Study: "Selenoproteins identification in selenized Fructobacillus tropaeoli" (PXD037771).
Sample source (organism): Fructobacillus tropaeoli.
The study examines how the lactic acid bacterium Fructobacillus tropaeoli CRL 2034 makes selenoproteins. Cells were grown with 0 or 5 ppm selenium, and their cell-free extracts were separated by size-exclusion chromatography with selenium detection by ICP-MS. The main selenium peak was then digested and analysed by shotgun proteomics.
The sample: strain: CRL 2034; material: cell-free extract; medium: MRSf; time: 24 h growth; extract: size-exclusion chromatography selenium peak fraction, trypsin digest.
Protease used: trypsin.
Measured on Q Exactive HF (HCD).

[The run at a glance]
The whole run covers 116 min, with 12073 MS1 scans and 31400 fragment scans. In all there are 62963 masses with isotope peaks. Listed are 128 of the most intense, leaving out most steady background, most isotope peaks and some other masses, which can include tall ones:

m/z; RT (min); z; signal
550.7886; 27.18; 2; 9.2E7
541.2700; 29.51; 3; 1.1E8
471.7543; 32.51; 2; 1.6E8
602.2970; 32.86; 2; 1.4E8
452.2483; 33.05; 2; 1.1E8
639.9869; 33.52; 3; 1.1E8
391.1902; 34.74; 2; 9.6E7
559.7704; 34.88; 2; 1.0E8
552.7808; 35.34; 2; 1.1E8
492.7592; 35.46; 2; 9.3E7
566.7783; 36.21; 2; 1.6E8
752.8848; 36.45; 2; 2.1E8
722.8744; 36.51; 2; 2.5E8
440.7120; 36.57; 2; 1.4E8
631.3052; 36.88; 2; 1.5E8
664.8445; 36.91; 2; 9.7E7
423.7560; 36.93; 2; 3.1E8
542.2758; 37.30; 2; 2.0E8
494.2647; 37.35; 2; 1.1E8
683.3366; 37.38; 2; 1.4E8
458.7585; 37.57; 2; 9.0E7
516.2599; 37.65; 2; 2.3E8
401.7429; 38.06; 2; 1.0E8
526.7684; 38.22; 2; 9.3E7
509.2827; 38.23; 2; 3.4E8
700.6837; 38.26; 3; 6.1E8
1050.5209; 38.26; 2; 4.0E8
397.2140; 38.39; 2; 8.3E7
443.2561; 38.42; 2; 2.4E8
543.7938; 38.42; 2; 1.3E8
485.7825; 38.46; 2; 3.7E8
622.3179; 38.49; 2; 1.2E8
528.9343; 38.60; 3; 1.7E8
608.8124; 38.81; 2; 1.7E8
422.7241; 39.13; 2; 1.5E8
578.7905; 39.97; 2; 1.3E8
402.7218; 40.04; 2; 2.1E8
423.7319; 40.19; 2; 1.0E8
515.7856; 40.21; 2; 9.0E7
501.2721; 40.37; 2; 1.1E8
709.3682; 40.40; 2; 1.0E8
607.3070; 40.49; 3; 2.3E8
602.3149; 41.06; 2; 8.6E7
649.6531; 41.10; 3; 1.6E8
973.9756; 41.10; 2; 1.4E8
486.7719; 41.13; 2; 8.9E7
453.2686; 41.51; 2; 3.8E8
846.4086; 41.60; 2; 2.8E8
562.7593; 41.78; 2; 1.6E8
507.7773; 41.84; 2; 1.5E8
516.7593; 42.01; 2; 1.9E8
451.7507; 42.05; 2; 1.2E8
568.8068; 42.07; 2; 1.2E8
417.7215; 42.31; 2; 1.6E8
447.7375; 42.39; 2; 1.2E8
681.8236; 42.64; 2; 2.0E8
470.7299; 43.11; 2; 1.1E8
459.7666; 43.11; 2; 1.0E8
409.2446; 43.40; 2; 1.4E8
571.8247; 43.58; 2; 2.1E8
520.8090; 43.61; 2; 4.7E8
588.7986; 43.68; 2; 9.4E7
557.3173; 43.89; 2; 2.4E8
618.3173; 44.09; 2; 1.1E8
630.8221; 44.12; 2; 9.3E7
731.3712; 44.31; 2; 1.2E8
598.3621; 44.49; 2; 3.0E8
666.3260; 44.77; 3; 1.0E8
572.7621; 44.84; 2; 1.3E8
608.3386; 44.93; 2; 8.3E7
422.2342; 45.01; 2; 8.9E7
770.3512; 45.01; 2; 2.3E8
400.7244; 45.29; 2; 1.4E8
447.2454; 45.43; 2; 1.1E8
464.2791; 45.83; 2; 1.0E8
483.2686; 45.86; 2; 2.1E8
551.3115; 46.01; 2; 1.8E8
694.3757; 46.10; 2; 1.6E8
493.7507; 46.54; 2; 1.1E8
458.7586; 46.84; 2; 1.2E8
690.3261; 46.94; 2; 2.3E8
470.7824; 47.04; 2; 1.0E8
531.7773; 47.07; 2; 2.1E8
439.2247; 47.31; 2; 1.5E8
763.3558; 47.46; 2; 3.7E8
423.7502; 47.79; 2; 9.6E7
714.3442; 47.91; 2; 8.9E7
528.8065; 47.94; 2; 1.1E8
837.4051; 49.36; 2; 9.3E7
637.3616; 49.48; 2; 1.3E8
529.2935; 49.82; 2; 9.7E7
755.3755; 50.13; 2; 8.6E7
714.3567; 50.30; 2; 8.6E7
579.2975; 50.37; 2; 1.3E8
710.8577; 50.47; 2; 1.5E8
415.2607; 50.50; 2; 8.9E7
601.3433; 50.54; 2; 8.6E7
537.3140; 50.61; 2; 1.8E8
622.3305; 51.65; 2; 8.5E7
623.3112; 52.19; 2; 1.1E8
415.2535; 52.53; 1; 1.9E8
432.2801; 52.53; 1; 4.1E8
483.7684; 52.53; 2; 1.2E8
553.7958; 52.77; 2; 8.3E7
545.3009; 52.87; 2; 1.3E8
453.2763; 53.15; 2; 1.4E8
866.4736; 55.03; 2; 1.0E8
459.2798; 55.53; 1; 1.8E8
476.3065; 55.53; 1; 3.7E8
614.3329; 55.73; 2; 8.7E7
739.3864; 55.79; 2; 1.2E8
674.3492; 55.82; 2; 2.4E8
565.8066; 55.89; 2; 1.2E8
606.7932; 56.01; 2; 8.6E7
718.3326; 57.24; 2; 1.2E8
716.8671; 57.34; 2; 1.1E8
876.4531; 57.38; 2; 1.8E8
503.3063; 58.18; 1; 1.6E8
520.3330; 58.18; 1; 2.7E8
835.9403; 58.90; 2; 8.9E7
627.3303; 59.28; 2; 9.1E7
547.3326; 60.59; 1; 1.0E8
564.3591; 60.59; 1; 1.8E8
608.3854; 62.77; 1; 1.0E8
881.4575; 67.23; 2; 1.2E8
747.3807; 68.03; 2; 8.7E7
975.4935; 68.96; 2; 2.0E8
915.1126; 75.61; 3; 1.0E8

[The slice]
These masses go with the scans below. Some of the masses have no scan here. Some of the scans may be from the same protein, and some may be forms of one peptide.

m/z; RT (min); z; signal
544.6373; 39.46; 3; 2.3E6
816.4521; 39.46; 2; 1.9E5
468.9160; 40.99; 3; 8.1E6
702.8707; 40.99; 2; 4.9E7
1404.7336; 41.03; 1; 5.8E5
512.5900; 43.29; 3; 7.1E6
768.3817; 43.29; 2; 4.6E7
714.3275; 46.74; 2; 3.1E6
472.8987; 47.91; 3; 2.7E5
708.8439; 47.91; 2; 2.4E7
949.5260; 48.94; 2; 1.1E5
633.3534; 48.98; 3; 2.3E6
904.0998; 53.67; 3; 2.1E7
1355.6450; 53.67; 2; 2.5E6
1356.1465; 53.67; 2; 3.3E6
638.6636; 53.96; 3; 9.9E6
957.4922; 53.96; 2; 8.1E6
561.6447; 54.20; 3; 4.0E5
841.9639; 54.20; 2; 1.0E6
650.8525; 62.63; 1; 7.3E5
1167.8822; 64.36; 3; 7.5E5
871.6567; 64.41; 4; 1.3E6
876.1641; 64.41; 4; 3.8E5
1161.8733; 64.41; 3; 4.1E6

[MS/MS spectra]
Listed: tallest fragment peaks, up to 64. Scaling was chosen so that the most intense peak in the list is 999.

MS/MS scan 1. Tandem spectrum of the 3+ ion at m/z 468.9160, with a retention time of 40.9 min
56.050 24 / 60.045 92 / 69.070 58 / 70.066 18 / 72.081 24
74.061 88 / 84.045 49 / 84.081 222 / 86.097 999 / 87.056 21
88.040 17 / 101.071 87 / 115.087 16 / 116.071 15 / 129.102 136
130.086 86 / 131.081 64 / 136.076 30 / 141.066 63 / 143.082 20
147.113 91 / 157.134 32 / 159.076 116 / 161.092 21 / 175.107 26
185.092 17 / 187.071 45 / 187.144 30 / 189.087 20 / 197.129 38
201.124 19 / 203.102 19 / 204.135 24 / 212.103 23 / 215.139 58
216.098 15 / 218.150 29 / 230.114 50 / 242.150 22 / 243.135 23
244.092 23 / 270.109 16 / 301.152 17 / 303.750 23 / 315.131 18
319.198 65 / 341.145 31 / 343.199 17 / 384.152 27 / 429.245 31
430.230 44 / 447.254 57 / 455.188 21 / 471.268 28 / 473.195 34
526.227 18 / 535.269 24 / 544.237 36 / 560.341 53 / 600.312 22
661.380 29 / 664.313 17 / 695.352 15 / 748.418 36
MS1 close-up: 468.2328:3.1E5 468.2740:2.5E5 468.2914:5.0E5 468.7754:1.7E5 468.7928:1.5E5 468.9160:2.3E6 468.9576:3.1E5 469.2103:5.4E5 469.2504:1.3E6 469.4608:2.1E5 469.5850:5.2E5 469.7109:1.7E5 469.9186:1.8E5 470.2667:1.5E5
Peak identities:
| m/z | ion |
|---|---|
| 147.113 | y1 |
| 74.061 | y1^2 |
| 218.150 | y2 |
| 319.198 | y3 |
| 447.254 | y4 |
| 560.341 | y5 |
| 661.380 | y6 |
| 748.418 | y7 |
| 187.071 | b2 |
| 315.131 | b3 |
| 473.195 | b5 |
| 544.237 | b6 |
| 129.102 | y1-H2O |
| 130.086 | y1-NH3 |
| 201.124 | y2-NH3 |
| 429.245 | y4-H2O |
| 430.230 | y4-NH3 |
| 384.152 | b4-H2O |
| 455.188 | b5-H2O |
| 526.227 | b6-H2O |
| 159.076 | a2 |
| 115.087 | internal AA-CO |
| 143.082 | internal AA |
| 161.092 | internal ST-CO |
| 187.144 | internal TI-CO |
| 189.087 | internal ST |
| 197.129 | internal TI-H2O |
| 212.103 | internal QT-H2O |
| 215.139 | internal TI |
| 216.098 | internal QS |
| 230.114 | internal QT |
| 242.150 | internal IQ |
| 244.092 | internal DQ |
| 301.152 | internal QTA |
| 343.199 | internal TIQ |
| 60.045 | S immonium |
| 84.045 | Q-NH3 immonium |
| 84.081 | K-NH3 immonium |
| 86.097 | L/I immonium |
| 88.040 | D immonium |
| 101.071 | Q immonium |
Best candidate: ADQSAALSTIQTAK [0.99]
Protein: Exopolysaccharide export protein/domain GumC/Wzc1 (GumC) (R53137_KAKDMLNK_00104, A0ABN9YNG7)

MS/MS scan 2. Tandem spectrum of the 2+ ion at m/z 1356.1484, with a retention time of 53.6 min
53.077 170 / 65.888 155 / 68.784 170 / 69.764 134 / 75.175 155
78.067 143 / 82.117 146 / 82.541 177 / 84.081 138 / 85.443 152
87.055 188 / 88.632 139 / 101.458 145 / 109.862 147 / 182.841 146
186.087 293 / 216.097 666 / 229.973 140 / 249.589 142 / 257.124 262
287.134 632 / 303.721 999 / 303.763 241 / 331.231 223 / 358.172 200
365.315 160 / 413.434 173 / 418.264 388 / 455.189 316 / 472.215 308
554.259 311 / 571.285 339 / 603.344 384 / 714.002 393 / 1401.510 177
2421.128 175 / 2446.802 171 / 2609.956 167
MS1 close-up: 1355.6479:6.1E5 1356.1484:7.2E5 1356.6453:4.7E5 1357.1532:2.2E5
Peak identities:
| m/z | ion |
|---|---|
| 331.231 | y3 |
| 418.264 | y4 |
| 603.344 | y6 |
| 216.097 | b2 |
| 287.134 | b3 |
| 358.172 | b4 |
| 472.215 | b5 |
| 571.285 | b6 |
| 455.189 | b5-NH3 |
| 554.259 | b6-NH3 |
| 257.124 | internal NAA |
| 84.081 | K-NH3 immonium |
| 87.055 | N immonium |
Best candidate: TNAANVTLTQDGSQAELDDYGQSALK selected as M+1 [0.90]
Protein: Exopolysaccharide export protein/domain GumC/Wzc1 (GumC) (R53137_KAKDMLNK_00104, A0ABN9YNG7)

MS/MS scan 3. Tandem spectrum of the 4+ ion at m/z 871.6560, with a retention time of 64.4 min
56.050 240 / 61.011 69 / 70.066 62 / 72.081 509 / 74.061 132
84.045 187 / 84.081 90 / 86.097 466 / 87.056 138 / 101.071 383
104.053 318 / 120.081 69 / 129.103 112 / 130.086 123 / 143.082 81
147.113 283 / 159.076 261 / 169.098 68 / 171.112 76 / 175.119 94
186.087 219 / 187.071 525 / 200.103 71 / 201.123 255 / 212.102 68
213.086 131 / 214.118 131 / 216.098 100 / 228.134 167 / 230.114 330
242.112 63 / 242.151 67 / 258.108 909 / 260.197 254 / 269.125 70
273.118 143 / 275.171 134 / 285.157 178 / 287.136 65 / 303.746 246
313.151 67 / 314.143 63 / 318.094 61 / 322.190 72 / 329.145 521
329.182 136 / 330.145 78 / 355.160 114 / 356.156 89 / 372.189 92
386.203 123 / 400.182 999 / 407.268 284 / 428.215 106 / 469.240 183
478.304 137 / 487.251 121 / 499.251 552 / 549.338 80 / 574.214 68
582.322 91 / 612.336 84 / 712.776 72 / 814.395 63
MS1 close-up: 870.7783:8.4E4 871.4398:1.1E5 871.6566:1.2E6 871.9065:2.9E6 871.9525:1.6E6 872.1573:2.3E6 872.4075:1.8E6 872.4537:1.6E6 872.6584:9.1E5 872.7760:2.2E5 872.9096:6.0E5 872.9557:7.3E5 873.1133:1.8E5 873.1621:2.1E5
Peak identities:
| m/z | ion |
|---|---|
| 147.113 | y1 |
| 74.061 | y1^2 |
| 260.197 | y2 |
| 407.268 | y3 |
| 478.304 | y4 |
| 549.338 | y5 |
| 275.171 | y5^2 |
| 187.071 | b2 |
| 258.108 | b3 |
| 329.145 | b4 |
| 400.182 | b5 |
| 499.251 | b6 |
| 612.336 | b7 |
| 814.395 | b9 |
| 129.103 | y1-H2O |
| 130.086 | y1-NH3 |
| 159.076 | a2 |
| 230.114 | a3 |
| 372.189 | a5 |
| 143.082 | internal AA |
| 171.112 | internal AV |
| 186.087 | internal AN |
| 200.103 | internal AQ |
| 201.123 | internal VT |
| 214.118 | internal AAA |
| 216.098 | internal TN |
| 228.134 | internal QV |
| 242.151 | internal AAV |
| 285.157 | internal VQG |
| 318.094 | internal DSD |
| 329.182 | internal QVT |
| 72.081 | V immonium |
| 84.045 | Q-NH3 immonium |
| 84.081 | K-NH3 immonium |
| 86.097 | L/I immonium |
| 87.056 | N immonium |
| 101.071 | Q immonium |
| 104.053 | M immonium |
| 120.081 | F immonium |
Best candidate: DAAAAVIDSDANAQVTQVQGMTNMSSDDQAAFLK [0.90]
Protein: Exopolysaccharide export protein/domain GumC/Wzc1 (GumC) (R53137_KAKDMLNK_00104, A0ABN9YNG7)

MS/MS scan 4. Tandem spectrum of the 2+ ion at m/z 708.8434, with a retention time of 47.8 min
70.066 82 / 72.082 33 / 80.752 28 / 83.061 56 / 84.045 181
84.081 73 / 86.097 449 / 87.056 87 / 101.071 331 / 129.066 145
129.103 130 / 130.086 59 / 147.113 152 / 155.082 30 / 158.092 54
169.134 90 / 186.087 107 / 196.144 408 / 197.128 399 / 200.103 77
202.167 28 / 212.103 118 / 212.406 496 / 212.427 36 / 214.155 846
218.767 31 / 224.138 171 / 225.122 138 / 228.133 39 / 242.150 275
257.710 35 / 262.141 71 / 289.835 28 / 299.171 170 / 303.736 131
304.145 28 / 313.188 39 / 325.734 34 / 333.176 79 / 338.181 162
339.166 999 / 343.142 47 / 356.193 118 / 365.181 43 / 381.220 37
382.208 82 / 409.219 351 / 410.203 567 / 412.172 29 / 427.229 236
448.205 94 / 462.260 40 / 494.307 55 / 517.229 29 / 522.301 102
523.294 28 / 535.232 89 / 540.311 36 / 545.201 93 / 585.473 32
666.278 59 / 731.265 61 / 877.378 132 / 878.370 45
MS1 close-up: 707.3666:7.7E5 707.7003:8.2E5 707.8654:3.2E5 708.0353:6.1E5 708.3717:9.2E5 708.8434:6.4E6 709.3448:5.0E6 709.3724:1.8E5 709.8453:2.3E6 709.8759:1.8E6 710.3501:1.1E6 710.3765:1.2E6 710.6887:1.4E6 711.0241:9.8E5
Peak identities:
| m/z | ion |
|---|---|
| 147.113 | y1 |
| 262.141 | y2 |
| 333.176 | y3 |
| 448.205 | y4 |
| 535.232 | y5 |
| 666.278 | y6 |
| 877.378 | y8 |
| 242.150 | b2 |
| 356.193 | b3 |
| 427.229 | b4 |
| 540.311 | b5 |
| 129.103 | y1-H2O |
| 130.086 | y1-NH3 |
| 517.229 | y5-H2O |
| 224.138 | b2-H2O |
| 225.122 | b2-NH3 |
| 338.181 | b3-H2O |
| 339.166 | b3-NH3 |
| 409.219 | b4-H2O |
| 410.203 | b4-NH3 |
| 522.301 | b5-H2O |
| 523.294 | b5-NH3 |
| 101.071 | a1 |
| 214.155 | a2 |
| 158.092 | internal NA-CO |
| 186.087 | internal NA |
| 212.103 | internal PN |
| 228.133 | internal IN |
| 299.171 | internal INA |
| 343.142 | internal PNM |
| 545.201 | internal PNMSD |
| 70.066 | P immonium |
| 84.045 | Q-NH3 immonium |
| 84.081 | K-NH3 immonium |
| 86.097 | L/I immonium |
| 87.056 | N immonium |
Best candidate: QINALPNMSDADK [0.99]
Protein: Exopolysaccharide export protein/domain GumC/Wzc1 (GumC) (R53137_KAKDMLNK_00104, A0ABN9YNG7)

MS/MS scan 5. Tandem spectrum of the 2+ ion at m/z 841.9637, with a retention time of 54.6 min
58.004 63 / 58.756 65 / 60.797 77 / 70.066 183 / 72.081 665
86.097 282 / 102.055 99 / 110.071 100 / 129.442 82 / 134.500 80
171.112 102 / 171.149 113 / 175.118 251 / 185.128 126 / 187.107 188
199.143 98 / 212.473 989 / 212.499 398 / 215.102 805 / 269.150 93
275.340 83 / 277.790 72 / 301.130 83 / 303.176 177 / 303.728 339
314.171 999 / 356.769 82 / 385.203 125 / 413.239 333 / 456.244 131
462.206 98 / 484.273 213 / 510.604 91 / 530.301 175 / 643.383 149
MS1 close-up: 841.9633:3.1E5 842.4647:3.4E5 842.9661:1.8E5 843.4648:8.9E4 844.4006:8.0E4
Peak identities:
| m/z | ion |
|---|---|
| 175.118 | y1 |
| 303.176 | y2 |
| 530.301 | y4 |
| 643.383 | y5 |
| 215.102 | b2 |
| 314.171 | b3 |
| 413.239 | b4 |
| 484.273 | b5 |
| 187.107 | a2 |
| 171.112 | internal VA |
| 171.149 | internal VV-CO |
| 199.143 | internal VV |
| 72.081 | V immonium |
| 86.097 | L/I immonium |
Best candidate: DVVVAAQNSGVLNIQR [0.99]
Protein: Exopolysaccharide export protein/domain GumC/Wzc1 (GumC) (R53137_KAKDMLNK_00104, A0ABN9YNG7)

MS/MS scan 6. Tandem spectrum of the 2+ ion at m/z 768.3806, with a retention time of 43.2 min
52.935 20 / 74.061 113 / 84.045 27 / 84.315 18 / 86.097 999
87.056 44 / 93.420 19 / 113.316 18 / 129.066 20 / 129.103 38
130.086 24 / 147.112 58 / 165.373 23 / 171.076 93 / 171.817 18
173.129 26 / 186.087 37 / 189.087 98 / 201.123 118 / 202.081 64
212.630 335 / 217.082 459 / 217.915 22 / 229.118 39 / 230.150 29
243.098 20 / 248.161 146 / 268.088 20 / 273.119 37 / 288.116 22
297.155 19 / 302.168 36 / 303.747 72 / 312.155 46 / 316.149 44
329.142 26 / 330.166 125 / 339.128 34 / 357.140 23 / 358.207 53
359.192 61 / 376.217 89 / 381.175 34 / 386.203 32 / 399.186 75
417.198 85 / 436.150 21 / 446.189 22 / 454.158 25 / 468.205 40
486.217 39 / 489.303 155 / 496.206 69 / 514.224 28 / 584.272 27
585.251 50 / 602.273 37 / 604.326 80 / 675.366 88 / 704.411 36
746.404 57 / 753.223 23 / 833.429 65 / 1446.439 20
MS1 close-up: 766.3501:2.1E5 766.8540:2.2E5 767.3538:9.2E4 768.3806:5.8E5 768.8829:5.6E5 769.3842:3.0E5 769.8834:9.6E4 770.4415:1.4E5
Peak identities:
| m/z | ion |
|---|---|
| 147.112 | y1 |
| 248.161 | y2 |
| 376.217 | y3 |
| 489.303 | y4 |
| 604.326 | y5 |
| 675.366 | y6 |
| 746.404 | y7 |
| 833.429 | y8 |
| 217.082 | b2 |
| 330.166 | b3 |
| 417.198 | b4 |
| 602.273 | b6 |
| 129.103 | y1-H2O |
| 130.086 | y1-NH3 |
| 230.150 | y2-H2O |
| 358.207 | y3-H2O |
| 359.192 | y3-NH3 |
| 312.155 | b3-H2O |
| 399.186 | b4-H2O |
| 584.272 | b6-H2O |
| 585.251 | b6-NH3 |
| 74.061 | a1 |
| 189.087 | a2 |
| 302.168 | a3 |
| 173.129 | internal LS-CO |
| 186.087 | internal NA |
| 201.123 | internal LS |
| 202.081 | internal SN |
| 229.118 | internal DL |
| 273.119 | internal SNA |
| 316.149 | internal DLS |
| 386.203 | internal LSNA |
| 84.045 | Q-NH3 immonium |
| 86.097 | L/I immonium |
| 87.056 | N immonium |
Best candidate: TDLSNATSAADLQTK [0.99]
Protein: Exopolysaccharide export protein/domain GumC/Wzc1 (GumC) (R53137_KAKDMLNK_00104, A0ABN9YNG7)

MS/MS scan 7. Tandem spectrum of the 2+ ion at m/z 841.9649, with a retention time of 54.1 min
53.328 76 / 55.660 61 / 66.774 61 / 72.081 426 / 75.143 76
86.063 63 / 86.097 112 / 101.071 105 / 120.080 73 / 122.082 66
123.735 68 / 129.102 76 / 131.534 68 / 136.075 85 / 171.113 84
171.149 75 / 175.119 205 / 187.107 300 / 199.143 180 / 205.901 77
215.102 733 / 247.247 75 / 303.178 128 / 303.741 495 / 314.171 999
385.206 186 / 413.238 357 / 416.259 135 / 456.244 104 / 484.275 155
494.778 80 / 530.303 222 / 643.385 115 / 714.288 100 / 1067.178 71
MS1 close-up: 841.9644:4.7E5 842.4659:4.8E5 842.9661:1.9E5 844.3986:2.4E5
Same precursor as scan 5 and at about the same time. Recurring here: that scan's b2, b3, b4, b5, y1, y2, y4 and y5.
Peak identities:
| m/z | ion |
|---|---|
| 175.119 | y1 |
| 303.178 | y2 |
| 416.259 | y3 |
| 530.303 | y4 |
| 643.385 | y5 |
| 215.102 | b2 |
| 314.171 | b3 |
| 413.238 | b4 |
| 484.275 | b5 |
| 187.107 | a2 |
| 171.113 | internal VA |
| 171.149 | internal VV-CO |
| 199.143 | internal VV |
| 72.081 | V immonium |
| 86.097 | L/I immonium |
| 101.071 | Q immonium |
Best candidate: DVVVAAQNSGVLNIQR [0.99]
Protein: Exopolysaccharide export protein/domain GumC/Wzc1 (GumC) (R53137_KAKDMLNK_00104, A0ABN9YNG7)

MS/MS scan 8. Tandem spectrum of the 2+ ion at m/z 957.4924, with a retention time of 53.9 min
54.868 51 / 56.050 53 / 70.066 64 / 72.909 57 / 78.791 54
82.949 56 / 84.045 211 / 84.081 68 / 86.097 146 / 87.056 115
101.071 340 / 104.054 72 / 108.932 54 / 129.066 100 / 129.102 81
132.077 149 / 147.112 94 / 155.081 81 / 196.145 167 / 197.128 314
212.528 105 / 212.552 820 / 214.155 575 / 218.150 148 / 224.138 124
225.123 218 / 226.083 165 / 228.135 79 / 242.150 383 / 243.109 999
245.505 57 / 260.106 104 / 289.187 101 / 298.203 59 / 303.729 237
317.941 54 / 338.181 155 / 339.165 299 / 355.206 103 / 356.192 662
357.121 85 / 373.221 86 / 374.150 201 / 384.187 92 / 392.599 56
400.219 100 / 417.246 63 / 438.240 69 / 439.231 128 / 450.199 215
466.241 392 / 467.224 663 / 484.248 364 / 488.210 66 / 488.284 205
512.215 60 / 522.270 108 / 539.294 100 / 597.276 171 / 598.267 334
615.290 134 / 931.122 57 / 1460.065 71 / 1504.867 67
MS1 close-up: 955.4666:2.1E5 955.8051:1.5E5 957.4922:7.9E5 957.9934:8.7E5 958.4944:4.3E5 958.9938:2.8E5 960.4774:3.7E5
Peak identities:
| m/z | ion |
|---|---|
| 147.112 | y1 |
| 218.150 | y2 |
| 289.187 | y3 |
| 417.246 | y4 |
| 488.284 | y5 |
| 242.150 | b2 |
| 356.192 | b3 |
| 484.248 | b4 |
| 615.290 | b5 |
| 129.102 | y1-H2O |
| 400.219 | y4-NH3 |
| 224.138 | b2-H2O |
| 225.123 | b2-NH3 |
| 338.181 | b3-H2O |
| 339.165 | b3-NH3 |
| 466.241 | b4-H2O |
| 467.224 | b4-NH3 |
| 597.276 | b5-H2O |
| 598.267 | b5-NH3 |
| 101.071 | a1 |
| 214.155 | a2 |
| 155.081 | internal PG |
| 228.135 | internal IN |
| 243.109 | internal NQ |
| 260.106 | internal QM |
| 374.150 | internal NQM |
| 70.066 | P immonium |
| 84.045 | Q-NH3 immonium |
| 84.081 | K-NH3 immonium |
| 86.097 | L/I immonium |
| 87.056 | N immonium |
| 104.054 | M immonium |
Best candidate: QINQMPGLSTDQLAQAAK [0.99]
Protein: Exopolysaccharide export protein/domain GumC/Wzc1 (GumC) (R53137_KAKDMLNK_00104, A0ABN9YNG7)

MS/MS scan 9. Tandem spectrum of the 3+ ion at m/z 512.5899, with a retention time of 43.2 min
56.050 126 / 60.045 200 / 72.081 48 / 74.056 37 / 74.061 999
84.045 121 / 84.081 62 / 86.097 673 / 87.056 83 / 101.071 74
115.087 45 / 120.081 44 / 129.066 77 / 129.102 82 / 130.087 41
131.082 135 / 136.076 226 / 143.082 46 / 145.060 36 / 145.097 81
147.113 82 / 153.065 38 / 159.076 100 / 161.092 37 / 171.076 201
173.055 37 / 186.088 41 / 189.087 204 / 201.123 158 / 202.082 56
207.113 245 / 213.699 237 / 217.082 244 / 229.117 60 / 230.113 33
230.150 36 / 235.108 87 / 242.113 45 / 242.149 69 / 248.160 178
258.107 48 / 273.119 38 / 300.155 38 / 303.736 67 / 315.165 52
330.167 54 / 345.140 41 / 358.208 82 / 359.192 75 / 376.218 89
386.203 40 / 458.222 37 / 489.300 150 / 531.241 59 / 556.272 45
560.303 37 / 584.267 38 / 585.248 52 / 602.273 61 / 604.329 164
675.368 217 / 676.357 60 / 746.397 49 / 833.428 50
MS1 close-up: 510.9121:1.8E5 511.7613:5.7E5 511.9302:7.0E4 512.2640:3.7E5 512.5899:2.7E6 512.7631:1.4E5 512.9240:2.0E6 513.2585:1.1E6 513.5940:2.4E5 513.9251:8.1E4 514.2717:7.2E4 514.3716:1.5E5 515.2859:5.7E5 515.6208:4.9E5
Same neutral mass as scan 6, at another charge and at about the same time. Shared peaks include scan 6's y1, y2, y3, y4, y5, y6, y7 and y8.
Peak identities:
| m/z | ion |
|---|---|
| 147.113 | y1 |
| 74.061 | y1^2 |
| 248.160 | y2 |
| 376.218 | y3 |
| 489.300 | y4 |
| 604.329 | y5 |
| 675.368 | y6 |
| 746.397 | y7 |
| 833.428 | y8 |
| 217.082 | b2 |
| 330.167 | b3 |
| 531.241 | b5 |
| 602.273 | b6 |
| 129.102 | y1-H2O |
| 130.087 | y1-NH3 |
| 230.150 | y2-H2O |
| 358.208 | y3-H2O |
| 359.192 | y3-NH3 |
| 584.267 | b6-H2O |
| 585.248 | b6-NH3 |
| 189.087 | a2 |
| 115.087 | internal AA-CO |
| 131.082 | internal SA-CO |
| 143.082 | internal AA |
| 159.076 | internal SA |
| 186.088 | internal NA |
| 201.123 | internal LS |
| 202.082 | internal SN |
| 229.117 | internal DL |
| 230.113 | internal QT |
| 242.149 | internal LQ |
| 258.107 | internal AAD |
| 273.119 | internal SNA |
| 300.155 | internal ADL |
| 315.165 | internal LSN |
| 345.140 | internal SAAD |
| 386.203 | internal LSNA |
| 458.222 | internal DLQT |
| 60.045 | S immonium |
| 84.045 | Q-NH3 immonium |
| 84.081 | K-NH3 immonium |
| 86.097 | L/I immonium |
| 87.056 | N immonium |
| 101.071 | Q immonium |
Best candidate: TDLSNATSAADLQTK [0.99]
Protein: Exopolysaccharide export protein/domain GumC/Wzc1 (GumC) (R53137_KAKDMLNK_00104, A0ABN9YNG7)

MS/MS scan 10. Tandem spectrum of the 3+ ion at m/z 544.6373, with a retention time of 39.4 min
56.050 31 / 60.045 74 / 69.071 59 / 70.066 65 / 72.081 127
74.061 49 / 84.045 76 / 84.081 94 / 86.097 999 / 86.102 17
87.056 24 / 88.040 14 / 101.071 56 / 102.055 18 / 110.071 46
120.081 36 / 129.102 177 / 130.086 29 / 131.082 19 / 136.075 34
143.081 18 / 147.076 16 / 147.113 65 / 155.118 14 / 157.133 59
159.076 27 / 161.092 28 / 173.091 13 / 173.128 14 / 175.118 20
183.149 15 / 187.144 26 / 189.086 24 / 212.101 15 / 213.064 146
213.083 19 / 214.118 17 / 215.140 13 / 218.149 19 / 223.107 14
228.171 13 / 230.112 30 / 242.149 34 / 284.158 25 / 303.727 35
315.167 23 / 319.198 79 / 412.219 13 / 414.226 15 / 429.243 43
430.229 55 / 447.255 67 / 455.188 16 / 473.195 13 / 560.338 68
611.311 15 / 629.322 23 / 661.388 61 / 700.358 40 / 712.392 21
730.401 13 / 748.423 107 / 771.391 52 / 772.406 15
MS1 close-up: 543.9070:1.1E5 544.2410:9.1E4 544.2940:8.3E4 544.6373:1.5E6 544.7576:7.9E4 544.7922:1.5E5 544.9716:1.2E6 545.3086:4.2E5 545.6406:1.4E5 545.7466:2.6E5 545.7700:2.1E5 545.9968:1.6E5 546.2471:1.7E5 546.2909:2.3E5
Relative to scan 1, the neutral mass is about 227.16 Da heavier. The peaks in common include scan 1's y1, y1^2, y2, y3, y4, y5, y6 and y7. Shifted by that mass: that scan's b5 to 700.358 (b7 here), b6 to 771.391 (b8 here).
Peak identities:
| m/z | ion |
|---|---|
| 147.113 | y1 |
| 74.061 | y1^2 |
| 218.149 | y2 |
| 319.198 | y3 |
| 447.255 | y4 |
| 560.338 | y5 |
| 661.388 | y6 |
| 748.423 | y7 |
| 228.171 | b2 |
| 629.322 | b6 |
| 315.167 | b6^2 |
| 700.358 | b7 |
| 771.391 | b8 |
| 129.102 | y1-H2O |
| 130.086 | y1-NH3 |
| 429.243 | y4-H2O |
| 430.229 | y4-NH3 |
| 730.401 | y7-H2O |
| 611.311 | b6-H2O |
| 131.082 | internal SA-CO |
| 143.081 | internal AA |
| 159.076 | internal SA |
| 161.092 | internal ST-CO |
| 173.091 | internal TA |
| 187.144 | internal TI-CO |
| 189.086 | internal ST |
| 212.101 | internal QT-H2O |
| 215.140 | internal TI |
| 230.112 | internal QT |
| 242.149 | internal IQ |
| 60.045 | S immonium |
| 72.081 | V immonium |
| 84.045 | Q-NH3 immonium |
| 84.081 | K-NH3 immonium |
| 86.097 | L/I immonium |
| 88.040 | D immonium |
| 101.071 | Q immonium |
Best candidate: VKADQSAALSTIQTAK [0.99]
Protein: Exopolysaccharide export protein/domain GumC/Wzc1 (GumC) (R53137_KAKDMLNK_00104, A0ABN9YNG7)

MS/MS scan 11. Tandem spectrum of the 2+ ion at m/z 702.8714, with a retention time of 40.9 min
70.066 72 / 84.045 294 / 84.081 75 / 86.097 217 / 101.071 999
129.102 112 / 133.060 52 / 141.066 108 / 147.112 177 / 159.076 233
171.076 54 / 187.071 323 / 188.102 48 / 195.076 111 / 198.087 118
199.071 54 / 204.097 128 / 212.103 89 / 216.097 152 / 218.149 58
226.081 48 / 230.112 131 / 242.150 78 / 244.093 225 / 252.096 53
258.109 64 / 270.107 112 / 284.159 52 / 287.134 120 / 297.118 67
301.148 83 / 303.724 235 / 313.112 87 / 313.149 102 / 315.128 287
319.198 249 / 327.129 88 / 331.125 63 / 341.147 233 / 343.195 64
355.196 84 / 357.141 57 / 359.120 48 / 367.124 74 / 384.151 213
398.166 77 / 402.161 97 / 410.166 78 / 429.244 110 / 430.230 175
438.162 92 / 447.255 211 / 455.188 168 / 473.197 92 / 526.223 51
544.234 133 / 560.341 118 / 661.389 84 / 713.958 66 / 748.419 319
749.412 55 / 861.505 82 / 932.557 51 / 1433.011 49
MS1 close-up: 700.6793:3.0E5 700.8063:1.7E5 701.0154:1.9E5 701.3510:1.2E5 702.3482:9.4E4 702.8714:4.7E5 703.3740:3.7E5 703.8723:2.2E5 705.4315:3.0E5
The same neutral mass as scan 1, in a different charge state and at about the same time. Recurring here: that scan's b6, y1, y2, y3, y4, y5, y6 and y7.
Peak identities:
| m/z | ion |
|---|---|
| 147.112 | y1 |
| 218.149 | y2 |
| 319.198 | y3 |
| 447.255 | y4 |
| 560.341 | y5 |
| 661.389 | y6 |
| 748.419 | y7 |
| 861.505 | y8 |
| 187.071 | b2 |
| 315.128 | b3 |
| 402.161 | b4 |
| 473.197 | b5 |
| 544.234 | b6 |
| 129.102 | y1-H2O |
| 429.244 | y4-H2O |
| 430.230 | y4-NH3 |
| 297.118 | b3-H2O |
| 384.151 | b4-H2O |
| 455.188 | b5-H2O |
| 526.223 | b6-H2O |
| 159.076 | a2 |
| 287.134 | a3 |
| 188.102 | internal QS-CO |
| 198.087 | internal QS-H2O |
| 212.103 | internal QT-H2O |
| 216.097 | internal QS |
| 230.112 | internal QT |
| 242.150 | internal IQ |
| 244.093 | internal DQ |
| 301.148 | internal QTA |
| 313.112 | internal DQS-H2O |
| 331.125 | internal DQS |
| 343.195 | internal TIQ |
| 84.045 | Q-NH3 immonium |
| 84.081 | K-NH3 immonium |
| 86.097 | L/I immonium |
| 101.071 | Q immonium |
Best candidate: ADQSAALSTIQTAK [0.99]
Protein: Exopolysaccharide export protein/domain GumC/Wzc1 (GumC) (R53137_KAKDMLNK_00104, A0ABN9YNG7)

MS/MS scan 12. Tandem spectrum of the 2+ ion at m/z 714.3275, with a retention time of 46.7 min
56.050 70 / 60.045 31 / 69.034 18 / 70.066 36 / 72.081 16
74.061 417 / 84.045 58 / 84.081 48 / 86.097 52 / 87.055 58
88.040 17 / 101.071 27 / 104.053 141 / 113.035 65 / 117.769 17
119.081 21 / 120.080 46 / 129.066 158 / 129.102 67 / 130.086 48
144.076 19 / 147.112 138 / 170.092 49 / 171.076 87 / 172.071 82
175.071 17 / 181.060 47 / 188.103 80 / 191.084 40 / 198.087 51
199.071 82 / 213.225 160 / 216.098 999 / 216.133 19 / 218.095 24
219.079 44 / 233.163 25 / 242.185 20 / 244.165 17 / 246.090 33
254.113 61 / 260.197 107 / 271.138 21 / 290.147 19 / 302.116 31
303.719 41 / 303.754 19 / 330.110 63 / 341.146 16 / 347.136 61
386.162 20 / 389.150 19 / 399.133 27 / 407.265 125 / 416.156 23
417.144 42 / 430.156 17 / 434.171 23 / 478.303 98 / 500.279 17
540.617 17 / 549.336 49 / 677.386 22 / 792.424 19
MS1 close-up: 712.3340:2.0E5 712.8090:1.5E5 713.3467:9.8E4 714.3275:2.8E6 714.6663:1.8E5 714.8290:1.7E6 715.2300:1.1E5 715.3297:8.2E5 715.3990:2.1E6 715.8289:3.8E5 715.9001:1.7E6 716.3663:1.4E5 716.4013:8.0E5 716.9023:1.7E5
Against scan 3, this peptide measures about 2055.95 Da lighter. Recurring here: that scan's y1, y2, y3, y4 and y5.
Peak identities:
| m/z | ion |
|---|---|
| 147.112 | y1 |
| 260.197 | y2 |
| 407.265 | y3 |
| 478.303 | y4 |
| 549.336 | y5 |
| 792.424 | y7 |
| 216.098 | b2 |
| 347.136 | b3 |
| 434.171 | b4 |
| 129.102 | y1-H2O |
| 130.086 | y1-NH3 |
| 242.185 | y2-H2O |
| 198.087 | b2-H2O |
| 199.071 | b2-NH3 |
| 330.110 | b3-NH3 |
| 416.156 | b4-H2O |
| 417.144 | b4-NH3 |
| 74.061 | a1 |
| 188.103 | a2 |
| 175.071 | internal SS |
| 191.084 | internal MS-CO |
| 218.095 | internal NM-CO |
| 219.079 | internal MS |
| 246.090 | internal NM |
| 271.138 | internal QAA |
| 290.147 | internal AAF |
| 430.156 | internal DDQA |
| 60.045 | S immonium |
| 84.045 | Q-NH3 immonium |
| 84.081 | K-NH3 immonium |
| 86.097 | L/I immonium |
| 87.055 | N immonium |
| 88.040 | D immonium |
| 101.071 | Q immonium |
| 104.053 | M immonium |
| 120.080 | F immonium |
Best candidate: TNMSSDDQAAFLK [0.99]
Protein: Exopolysaccharide export protein/domain GumC/Wzc1 (GumC) (R53137_KAKDMLNK_00104, A0ABN9YNG7)

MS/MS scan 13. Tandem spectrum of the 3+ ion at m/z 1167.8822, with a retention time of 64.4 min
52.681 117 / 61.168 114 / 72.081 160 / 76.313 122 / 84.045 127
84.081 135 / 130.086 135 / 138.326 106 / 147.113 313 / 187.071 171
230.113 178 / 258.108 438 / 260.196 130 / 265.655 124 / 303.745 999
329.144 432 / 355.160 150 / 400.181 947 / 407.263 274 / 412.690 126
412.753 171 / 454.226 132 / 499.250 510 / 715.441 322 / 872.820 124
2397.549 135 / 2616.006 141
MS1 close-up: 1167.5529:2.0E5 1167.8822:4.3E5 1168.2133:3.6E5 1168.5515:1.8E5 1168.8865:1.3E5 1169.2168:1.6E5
Peak identities:
| m/z | ion |
|---|---|
| 147.113 | y1 |
| 260.196 | y2 |
| 407.263 | y3 |
| 454.226 | y8^2 |
| 187.071 | b2 |
| 258.108 | b3 |
| 329.144 | b4 |
| 400.181 | b5 |
| 499.250 | b6 |
| 130.086 | y1-NH3 |
| 230.113 | a3 |
| 72.081 | V immonium |
| 84.045 | Q-NH3 immonium |
| 84.081 | K-NH3 immonium |
Best candidate: DAAAAVIDSDANAQVTQVQGMTNM[Oxidation]SSDDQAAFLK selected as M+2 [0.55]; or DAAAAVIDSDANAQVTQVQGM[Oxidation]TNMSSDDQAAFLK selected as M+2 [0.30]; or something unlisted [0.15]
Protein: Exopolysaccharide export protein/domain GumC/Wzc1 (GumC) (R53137_KAKDMLNK_00104, A0ABN9YNG7)

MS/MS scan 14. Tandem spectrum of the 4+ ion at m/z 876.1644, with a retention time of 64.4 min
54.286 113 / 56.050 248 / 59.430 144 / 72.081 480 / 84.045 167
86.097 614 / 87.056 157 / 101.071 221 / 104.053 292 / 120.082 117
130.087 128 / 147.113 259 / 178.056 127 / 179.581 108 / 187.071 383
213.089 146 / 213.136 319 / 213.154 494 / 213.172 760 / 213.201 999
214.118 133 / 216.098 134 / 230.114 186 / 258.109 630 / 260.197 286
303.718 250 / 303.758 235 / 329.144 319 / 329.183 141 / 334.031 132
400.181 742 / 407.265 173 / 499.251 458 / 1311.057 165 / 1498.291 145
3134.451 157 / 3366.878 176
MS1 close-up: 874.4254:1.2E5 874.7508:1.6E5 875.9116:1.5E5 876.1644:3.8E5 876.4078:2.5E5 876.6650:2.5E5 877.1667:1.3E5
Peak identities:
| m/z | ion |
|---|---|
| 147.113 | y1 |
| 260.197 | y2 |
| 407.265 | y3 |
| 187.071 | b2 |
| 258.109 | b3 |
| 329.144 | b4 |
| 400.181 | b5 |
| 499.251 | b6 |
| 130.087 | y1-NH3 |
| 230.114 | a3 |
| 214.118 | internal AAA |
| 216.098 | internal TN |
| 329.183 | internal QVT |
| 72.081 | V immonium |
| 84.045 | Q-NH3 immonium |
| 86.097 | L/I immonium |
| 87.056 | N immonium |
| 101.071 | Q immonium |
| 104.053 | M immonium |
| 120.082 | F immonium |
Best candidate: DAAAAVIDSDANAQVTQVQGMTNM[Oxidation]SSDDQAAFLK selected as M+2 [0.40]; or DAAAAVIDSDANAQVTQVQGM[Oxidation]TNMSSDDQAAFLK selected as M+2 [0.15]; or something unlisted [0.45]
Protein: Exopolysaccharide export protein/domain GumC/Wzc1 (GumC) (R53137_KAKDMLNK_00104, A0ABN9YNG7), if the peptide is right

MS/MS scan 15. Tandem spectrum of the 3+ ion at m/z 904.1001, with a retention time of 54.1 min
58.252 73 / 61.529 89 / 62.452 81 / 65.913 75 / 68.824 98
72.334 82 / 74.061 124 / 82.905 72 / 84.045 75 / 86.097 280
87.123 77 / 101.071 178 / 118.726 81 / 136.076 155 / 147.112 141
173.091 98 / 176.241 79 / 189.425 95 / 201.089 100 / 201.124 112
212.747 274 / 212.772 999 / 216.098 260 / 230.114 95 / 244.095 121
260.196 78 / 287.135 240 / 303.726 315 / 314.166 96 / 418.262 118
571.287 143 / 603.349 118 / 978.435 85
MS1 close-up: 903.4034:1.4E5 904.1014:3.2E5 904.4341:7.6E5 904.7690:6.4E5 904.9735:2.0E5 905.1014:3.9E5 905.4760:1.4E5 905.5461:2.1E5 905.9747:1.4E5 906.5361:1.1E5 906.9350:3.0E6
Peak identities:
| m/z | ion |
|---|---|
| 147.112 | y1 |
| 74.061 | y1^2 |
| 260.196 | y2 |
| 418.262 | y4 |
| 603.349 | y6 |
| 216.098 | b2 |
| 287.135 | b3 |
| 571.287 | b6 |
| 201.124 | y4-NH3^2 |
| 978.435 | y9-H2O |
| 84.045 | E-H2O immonium |
| 86.097 | L/I immonium |
| 101.071 | Q immonium |
| 136.076 | Y immonium |
Best candidate: TNAANVTLTQDGSQAELDDYGQSALK [0.90]
Protein: Exopolysaccharide export protein/domain GumC/Wzc1 (GumC) (R53137_KAKDMLNK_00104, A0ABN9YNG7)

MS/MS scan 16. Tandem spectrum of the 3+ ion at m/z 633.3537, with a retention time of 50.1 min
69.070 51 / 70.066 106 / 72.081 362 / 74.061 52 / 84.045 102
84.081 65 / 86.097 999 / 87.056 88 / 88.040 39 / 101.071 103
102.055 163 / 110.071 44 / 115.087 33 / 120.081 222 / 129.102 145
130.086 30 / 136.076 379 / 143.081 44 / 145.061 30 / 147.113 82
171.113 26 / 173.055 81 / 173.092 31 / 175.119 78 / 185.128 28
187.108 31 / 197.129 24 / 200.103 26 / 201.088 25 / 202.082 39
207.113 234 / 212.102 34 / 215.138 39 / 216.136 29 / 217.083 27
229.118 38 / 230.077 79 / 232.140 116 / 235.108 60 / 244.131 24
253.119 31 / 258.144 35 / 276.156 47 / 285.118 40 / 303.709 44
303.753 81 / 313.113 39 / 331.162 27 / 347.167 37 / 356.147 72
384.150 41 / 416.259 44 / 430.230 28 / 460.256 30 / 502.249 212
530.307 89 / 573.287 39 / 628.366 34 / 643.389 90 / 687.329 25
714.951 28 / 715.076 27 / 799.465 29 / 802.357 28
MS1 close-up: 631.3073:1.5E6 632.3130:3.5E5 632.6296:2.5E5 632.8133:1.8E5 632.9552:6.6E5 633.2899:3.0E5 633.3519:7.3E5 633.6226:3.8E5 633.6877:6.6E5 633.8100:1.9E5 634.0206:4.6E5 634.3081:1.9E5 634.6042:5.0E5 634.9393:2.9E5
Relative to scan 7, the neutral mass is about 215.12 Da heavier. Shared peaks include scan 7's y1, y3, y4 and y5. Moved by the same mass: scan 7's b2 to 430.230 (b4 here), b4 to 628.366 (b6 here).
Peak identities:
| m/z | ion |
|---|---|
| 175.119 | y1 |
| 416.259 | y3 |
| 530.307 | y4 |
| 643.389 | y5 |
| 216.136 | b2 |
| 331.162 | b3 |
| 430.230 | b4 |
| 628.366 | b6 |
| 244.131 | internal SGV |
| 72.081 | V immonium |
| 84.045 | Q-NH3 immonium |
| 84.081 | K-NH3 immonium |
| 86.097 | L/I immonium |
| 87.056 | N immonium |
| 88.040 | D immonium |
| 101.071 | Q immonium |
Best candidate: SKDVVVAAQNSGVLNIQR [0.99]
Protein: Exopolysaccharide export protein/domain GumC/Wzc1 (GumC) (R53137_KAKDMLNK_00104, A0ABN9YNG7)

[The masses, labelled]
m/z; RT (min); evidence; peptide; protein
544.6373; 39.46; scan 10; VKADQSAALSTIQTAK; Exopolysaccharide export protein/domain GumC/Wzc1 (GumC) (A0ABN9YNG7)
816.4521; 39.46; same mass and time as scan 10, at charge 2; VKADQSAALSTIQTAK; Exopolysaccharide export protein/domain GumC/Wzc1 (GumC) (A0ABN9YNG7)
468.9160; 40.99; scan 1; ADQSAALSTIQTAK; Exopolysaccharide export protein/domain GumC/Wzc1 (GumC) (A0ABN9YNG7)
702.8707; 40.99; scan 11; ADQSAALSTIQTAK; Exopolysaccharide export protein/domain GumC/Wzc1 (GumC) (A0ABN9YNG7)
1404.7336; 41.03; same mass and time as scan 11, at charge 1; ADQSAALSTIQTAK; Exopolysaccharide export protein/domain GumC/Wzc1 (GumC) (A0ABN9YNG7)
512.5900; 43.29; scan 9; TDLSNATSAADLQTK; Exopolysaccharide export protein/domain GumC/Wzc1 (GumC) (A0ABN9YNG7)
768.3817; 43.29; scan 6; TDLSNATSAADLQTK; Exopolysaccharide export protein/domain GumC/Wzc1 (GumC) (A0ABN9YNG7)
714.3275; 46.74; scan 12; TNMSSDDQAAFLK; Exopolysaccharide export protein/domain GumC/Wzc1 (GumC) (A0ABN9YNG7)
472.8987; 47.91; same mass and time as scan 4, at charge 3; QINALPNMSDADK; Exopolysaccharide export protein/domain GumC/Wzc1 (GumC) (A0ABN9YNG7)
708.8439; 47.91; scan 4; QINALPNMSDADK; Exopolysaccharide export protein/domain GumC/Wzc1 (GumC) (A0ABN9YNG7)
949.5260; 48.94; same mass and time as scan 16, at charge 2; SKDVVVAAQNSGVLNIQR; Exopolysaccharide export protein/domain GumC/Wzc1 (GumC) (A0ABN9YNG7)
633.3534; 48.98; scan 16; SKDVVVAAQNSGVLNIQR; Exopolysaccharide export protein/domain GumC/Wzc1 (GumC) (A0ABN9YNG7)
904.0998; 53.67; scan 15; TNAANVTLTQDGSQAELDDYGQSALK; Exopolysaccharide export protein/domain GumC/Wzc1 (GumC) (A0ABN9YNG7)
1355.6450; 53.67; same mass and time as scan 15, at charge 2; TNAANVTLTQDGSQAELDDYGQSALK; Exopolysaccharide export protein/domain GumC/Wzc1 (GumC) (A0ABN9YNG7)
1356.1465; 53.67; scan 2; TNAANVTLTQDGSQAELDDYGQSALK selected as M+1; Exopolysaccharide export protein/domain GumC/Wzc1 (GumC) (A0ABN9YNG7)
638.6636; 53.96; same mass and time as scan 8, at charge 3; QINQMPGLSTDQLAQAAK; Exopolysaccharide export protein/domain GumC/Wzc1 (GumC) (A0ABN9YNG7)
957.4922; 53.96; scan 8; QINQMPGLSTDQLAQAAK; Exopolysaccharide export protein/domain GumC/Wzc1 (GumC) (A0ABN9YNG7)
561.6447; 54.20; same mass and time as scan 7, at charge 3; DVVVAAQNSGVLNIQR; Exopolysaccharide export protein/domain GumC/Wzc1 (GumC) (A0ABN9YNG7)
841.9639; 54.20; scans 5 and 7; DVVVAAQNSGVLNIQR; Exopolysaccharide export protein/domain GumC/Wzc1 (GumC) (A0ABN9YNG7)
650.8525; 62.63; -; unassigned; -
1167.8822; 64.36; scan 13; DAAAAVIDSDANAQVTQVQGMTNM[Oxidation]SSDDQAAFLK selected as M+2 (site uncertain); Exopolysaccharide export protein/domain GumC/Wzc1 (GumC) (A0ABN9YNG7)
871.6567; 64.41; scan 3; DAAAAVIDSDANAQVTQVQGMTNMSSDDQAAFLK; Exopolysaccharide export protein/domain GumC/Wzc1 (GumC) (A0ABN9YNG7)
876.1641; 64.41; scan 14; DAAAAVIDSDANAQVTQVQGMTNM[Oxidation]SSDDQAAFLK selected as M+2 (only a guess); Exopolysaccharide export protein/domain GumC/Wzc1 (GumC) (A0ABN9YNG7), if the peptide is right
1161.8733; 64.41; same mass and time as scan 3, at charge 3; DAAAAVIDSDANAQVTQVQGMTNMSSDDQAAFLK; Exopolysaccharide export protein/domain GumC/Wzc1 (GumC) (A0ABN9YNG7)

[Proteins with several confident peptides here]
- Scans 1, 2, 3, 4, 5, 6, 7, 8, 9, 10, 11, 12, 13, 15 and 16: 10 peptides of Exopolysaccharide export protein/domain GumC/Wzc1 (GumC) (R53137_KAKDMLNK_00104, A0ABN9YNG7). These scans cover residues 619-631, 638-705 and 716-774 of its 5165 residues. Scan 14 may belong here too.